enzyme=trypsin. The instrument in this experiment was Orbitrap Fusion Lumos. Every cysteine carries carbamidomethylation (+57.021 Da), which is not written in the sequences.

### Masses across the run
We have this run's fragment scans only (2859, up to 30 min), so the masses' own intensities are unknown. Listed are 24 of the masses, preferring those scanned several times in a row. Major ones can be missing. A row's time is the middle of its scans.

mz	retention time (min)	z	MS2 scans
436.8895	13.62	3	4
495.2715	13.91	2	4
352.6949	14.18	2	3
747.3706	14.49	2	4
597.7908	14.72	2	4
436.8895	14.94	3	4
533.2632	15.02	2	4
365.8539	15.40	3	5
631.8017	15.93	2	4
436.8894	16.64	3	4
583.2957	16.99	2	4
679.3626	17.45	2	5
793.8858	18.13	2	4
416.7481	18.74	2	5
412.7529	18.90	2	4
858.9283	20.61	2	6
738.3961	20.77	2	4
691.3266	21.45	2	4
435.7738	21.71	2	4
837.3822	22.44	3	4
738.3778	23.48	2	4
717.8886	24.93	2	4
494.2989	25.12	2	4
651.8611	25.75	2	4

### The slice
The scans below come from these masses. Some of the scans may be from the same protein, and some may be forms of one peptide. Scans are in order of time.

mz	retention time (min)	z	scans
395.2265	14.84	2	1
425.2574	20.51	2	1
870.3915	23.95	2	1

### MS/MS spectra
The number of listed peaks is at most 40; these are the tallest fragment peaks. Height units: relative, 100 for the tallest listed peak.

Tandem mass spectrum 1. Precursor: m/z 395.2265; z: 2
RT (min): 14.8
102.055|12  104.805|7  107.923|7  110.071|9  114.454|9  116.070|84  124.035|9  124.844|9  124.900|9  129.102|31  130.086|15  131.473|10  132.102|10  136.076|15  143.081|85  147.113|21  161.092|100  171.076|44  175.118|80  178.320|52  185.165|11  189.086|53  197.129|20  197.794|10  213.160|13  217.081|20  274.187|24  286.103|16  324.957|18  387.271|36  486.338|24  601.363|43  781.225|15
Explained peaks: 175.118 y1 | 274.187 y2 | 387.271 y3 | 486.338 y4 | 601.363 y5 | 189.086 b2 | 171.076 b2-H2O | 286.103 b3-H2O | 161.092 a2 | 185.165 int. VI-CO | 213.160 int. VI | 217.081 int. TD
Interpretation: STDVIVR, 98%

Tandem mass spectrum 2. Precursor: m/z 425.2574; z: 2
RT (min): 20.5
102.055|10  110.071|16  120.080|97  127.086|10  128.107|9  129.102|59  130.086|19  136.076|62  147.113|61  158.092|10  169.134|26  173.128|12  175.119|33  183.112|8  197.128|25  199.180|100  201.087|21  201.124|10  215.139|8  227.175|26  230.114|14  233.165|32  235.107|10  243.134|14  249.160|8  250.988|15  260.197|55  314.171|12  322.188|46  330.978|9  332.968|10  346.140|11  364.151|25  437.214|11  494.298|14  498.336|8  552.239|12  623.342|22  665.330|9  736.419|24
Explained peaks: 147.113 y1 | 260.197 y2 | 494.298 y4 | 623.342 y5 | 736.419 y6 | 227.175 b2 | 129.102 y1-H2O | 130.086 y1-NH3 | 199.180 a2 | 314.171 int. LEA | 346.140 int. EAY-H2O | 364.151 int. EAY | 102.055 Imm-E | 136.076 Imm-Y
Interpretation: ILEAYLK, 50%; IIELYAK, 35%; LIEFLSK, 10%

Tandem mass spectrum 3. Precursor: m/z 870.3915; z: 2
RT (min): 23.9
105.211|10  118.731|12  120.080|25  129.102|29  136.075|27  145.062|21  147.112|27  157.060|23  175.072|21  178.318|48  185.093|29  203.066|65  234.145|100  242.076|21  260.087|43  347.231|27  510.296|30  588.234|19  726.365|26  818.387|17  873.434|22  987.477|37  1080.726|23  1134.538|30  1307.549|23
Explained peaks: 147.112 y1 | 234.145 y2 | 347.231 y3 | 510.296 y4 | 726.365 y6 | 873.434 y7 | 987.477 y8 | 1134.538 y9 | 203.066 b2 | 260.087 b3 | 129.102 y1-H2O | 242.076 b3-H2O | 175.072 a2 | 145.062 int. GS | 120.080 Imm-F | 136.075 Imm-Y
Interpretation: SDGSGTTFNFTN(deam)YLSK, 95%

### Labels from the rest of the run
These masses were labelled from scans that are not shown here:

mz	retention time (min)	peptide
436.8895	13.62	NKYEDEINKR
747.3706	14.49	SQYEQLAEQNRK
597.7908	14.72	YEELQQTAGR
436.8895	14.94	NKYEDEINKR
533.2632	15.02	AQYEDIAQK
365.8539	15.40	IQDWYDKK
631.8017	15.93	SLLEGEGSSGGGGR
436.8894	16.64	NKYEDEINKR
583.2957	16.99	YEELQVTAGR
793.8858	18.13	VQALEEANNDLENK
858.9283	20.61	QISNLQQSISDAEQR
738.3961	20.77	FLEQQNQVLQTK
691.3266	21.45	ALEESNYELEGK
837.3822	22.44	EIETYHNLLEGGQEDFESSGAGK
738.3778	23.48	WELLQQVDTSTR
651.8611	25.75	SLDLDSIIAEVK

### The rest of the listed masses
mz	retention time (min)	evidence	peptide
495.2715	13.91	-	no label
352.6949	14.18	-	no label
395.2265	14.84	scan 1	STDVIVR
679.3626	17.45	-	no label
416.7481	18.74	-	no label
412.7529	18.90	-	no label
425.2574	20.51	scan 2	ILEAYLK (uncertain)
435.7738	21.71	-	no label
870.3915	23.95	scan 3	SDGSGTTFNFTN(deam)YLSK
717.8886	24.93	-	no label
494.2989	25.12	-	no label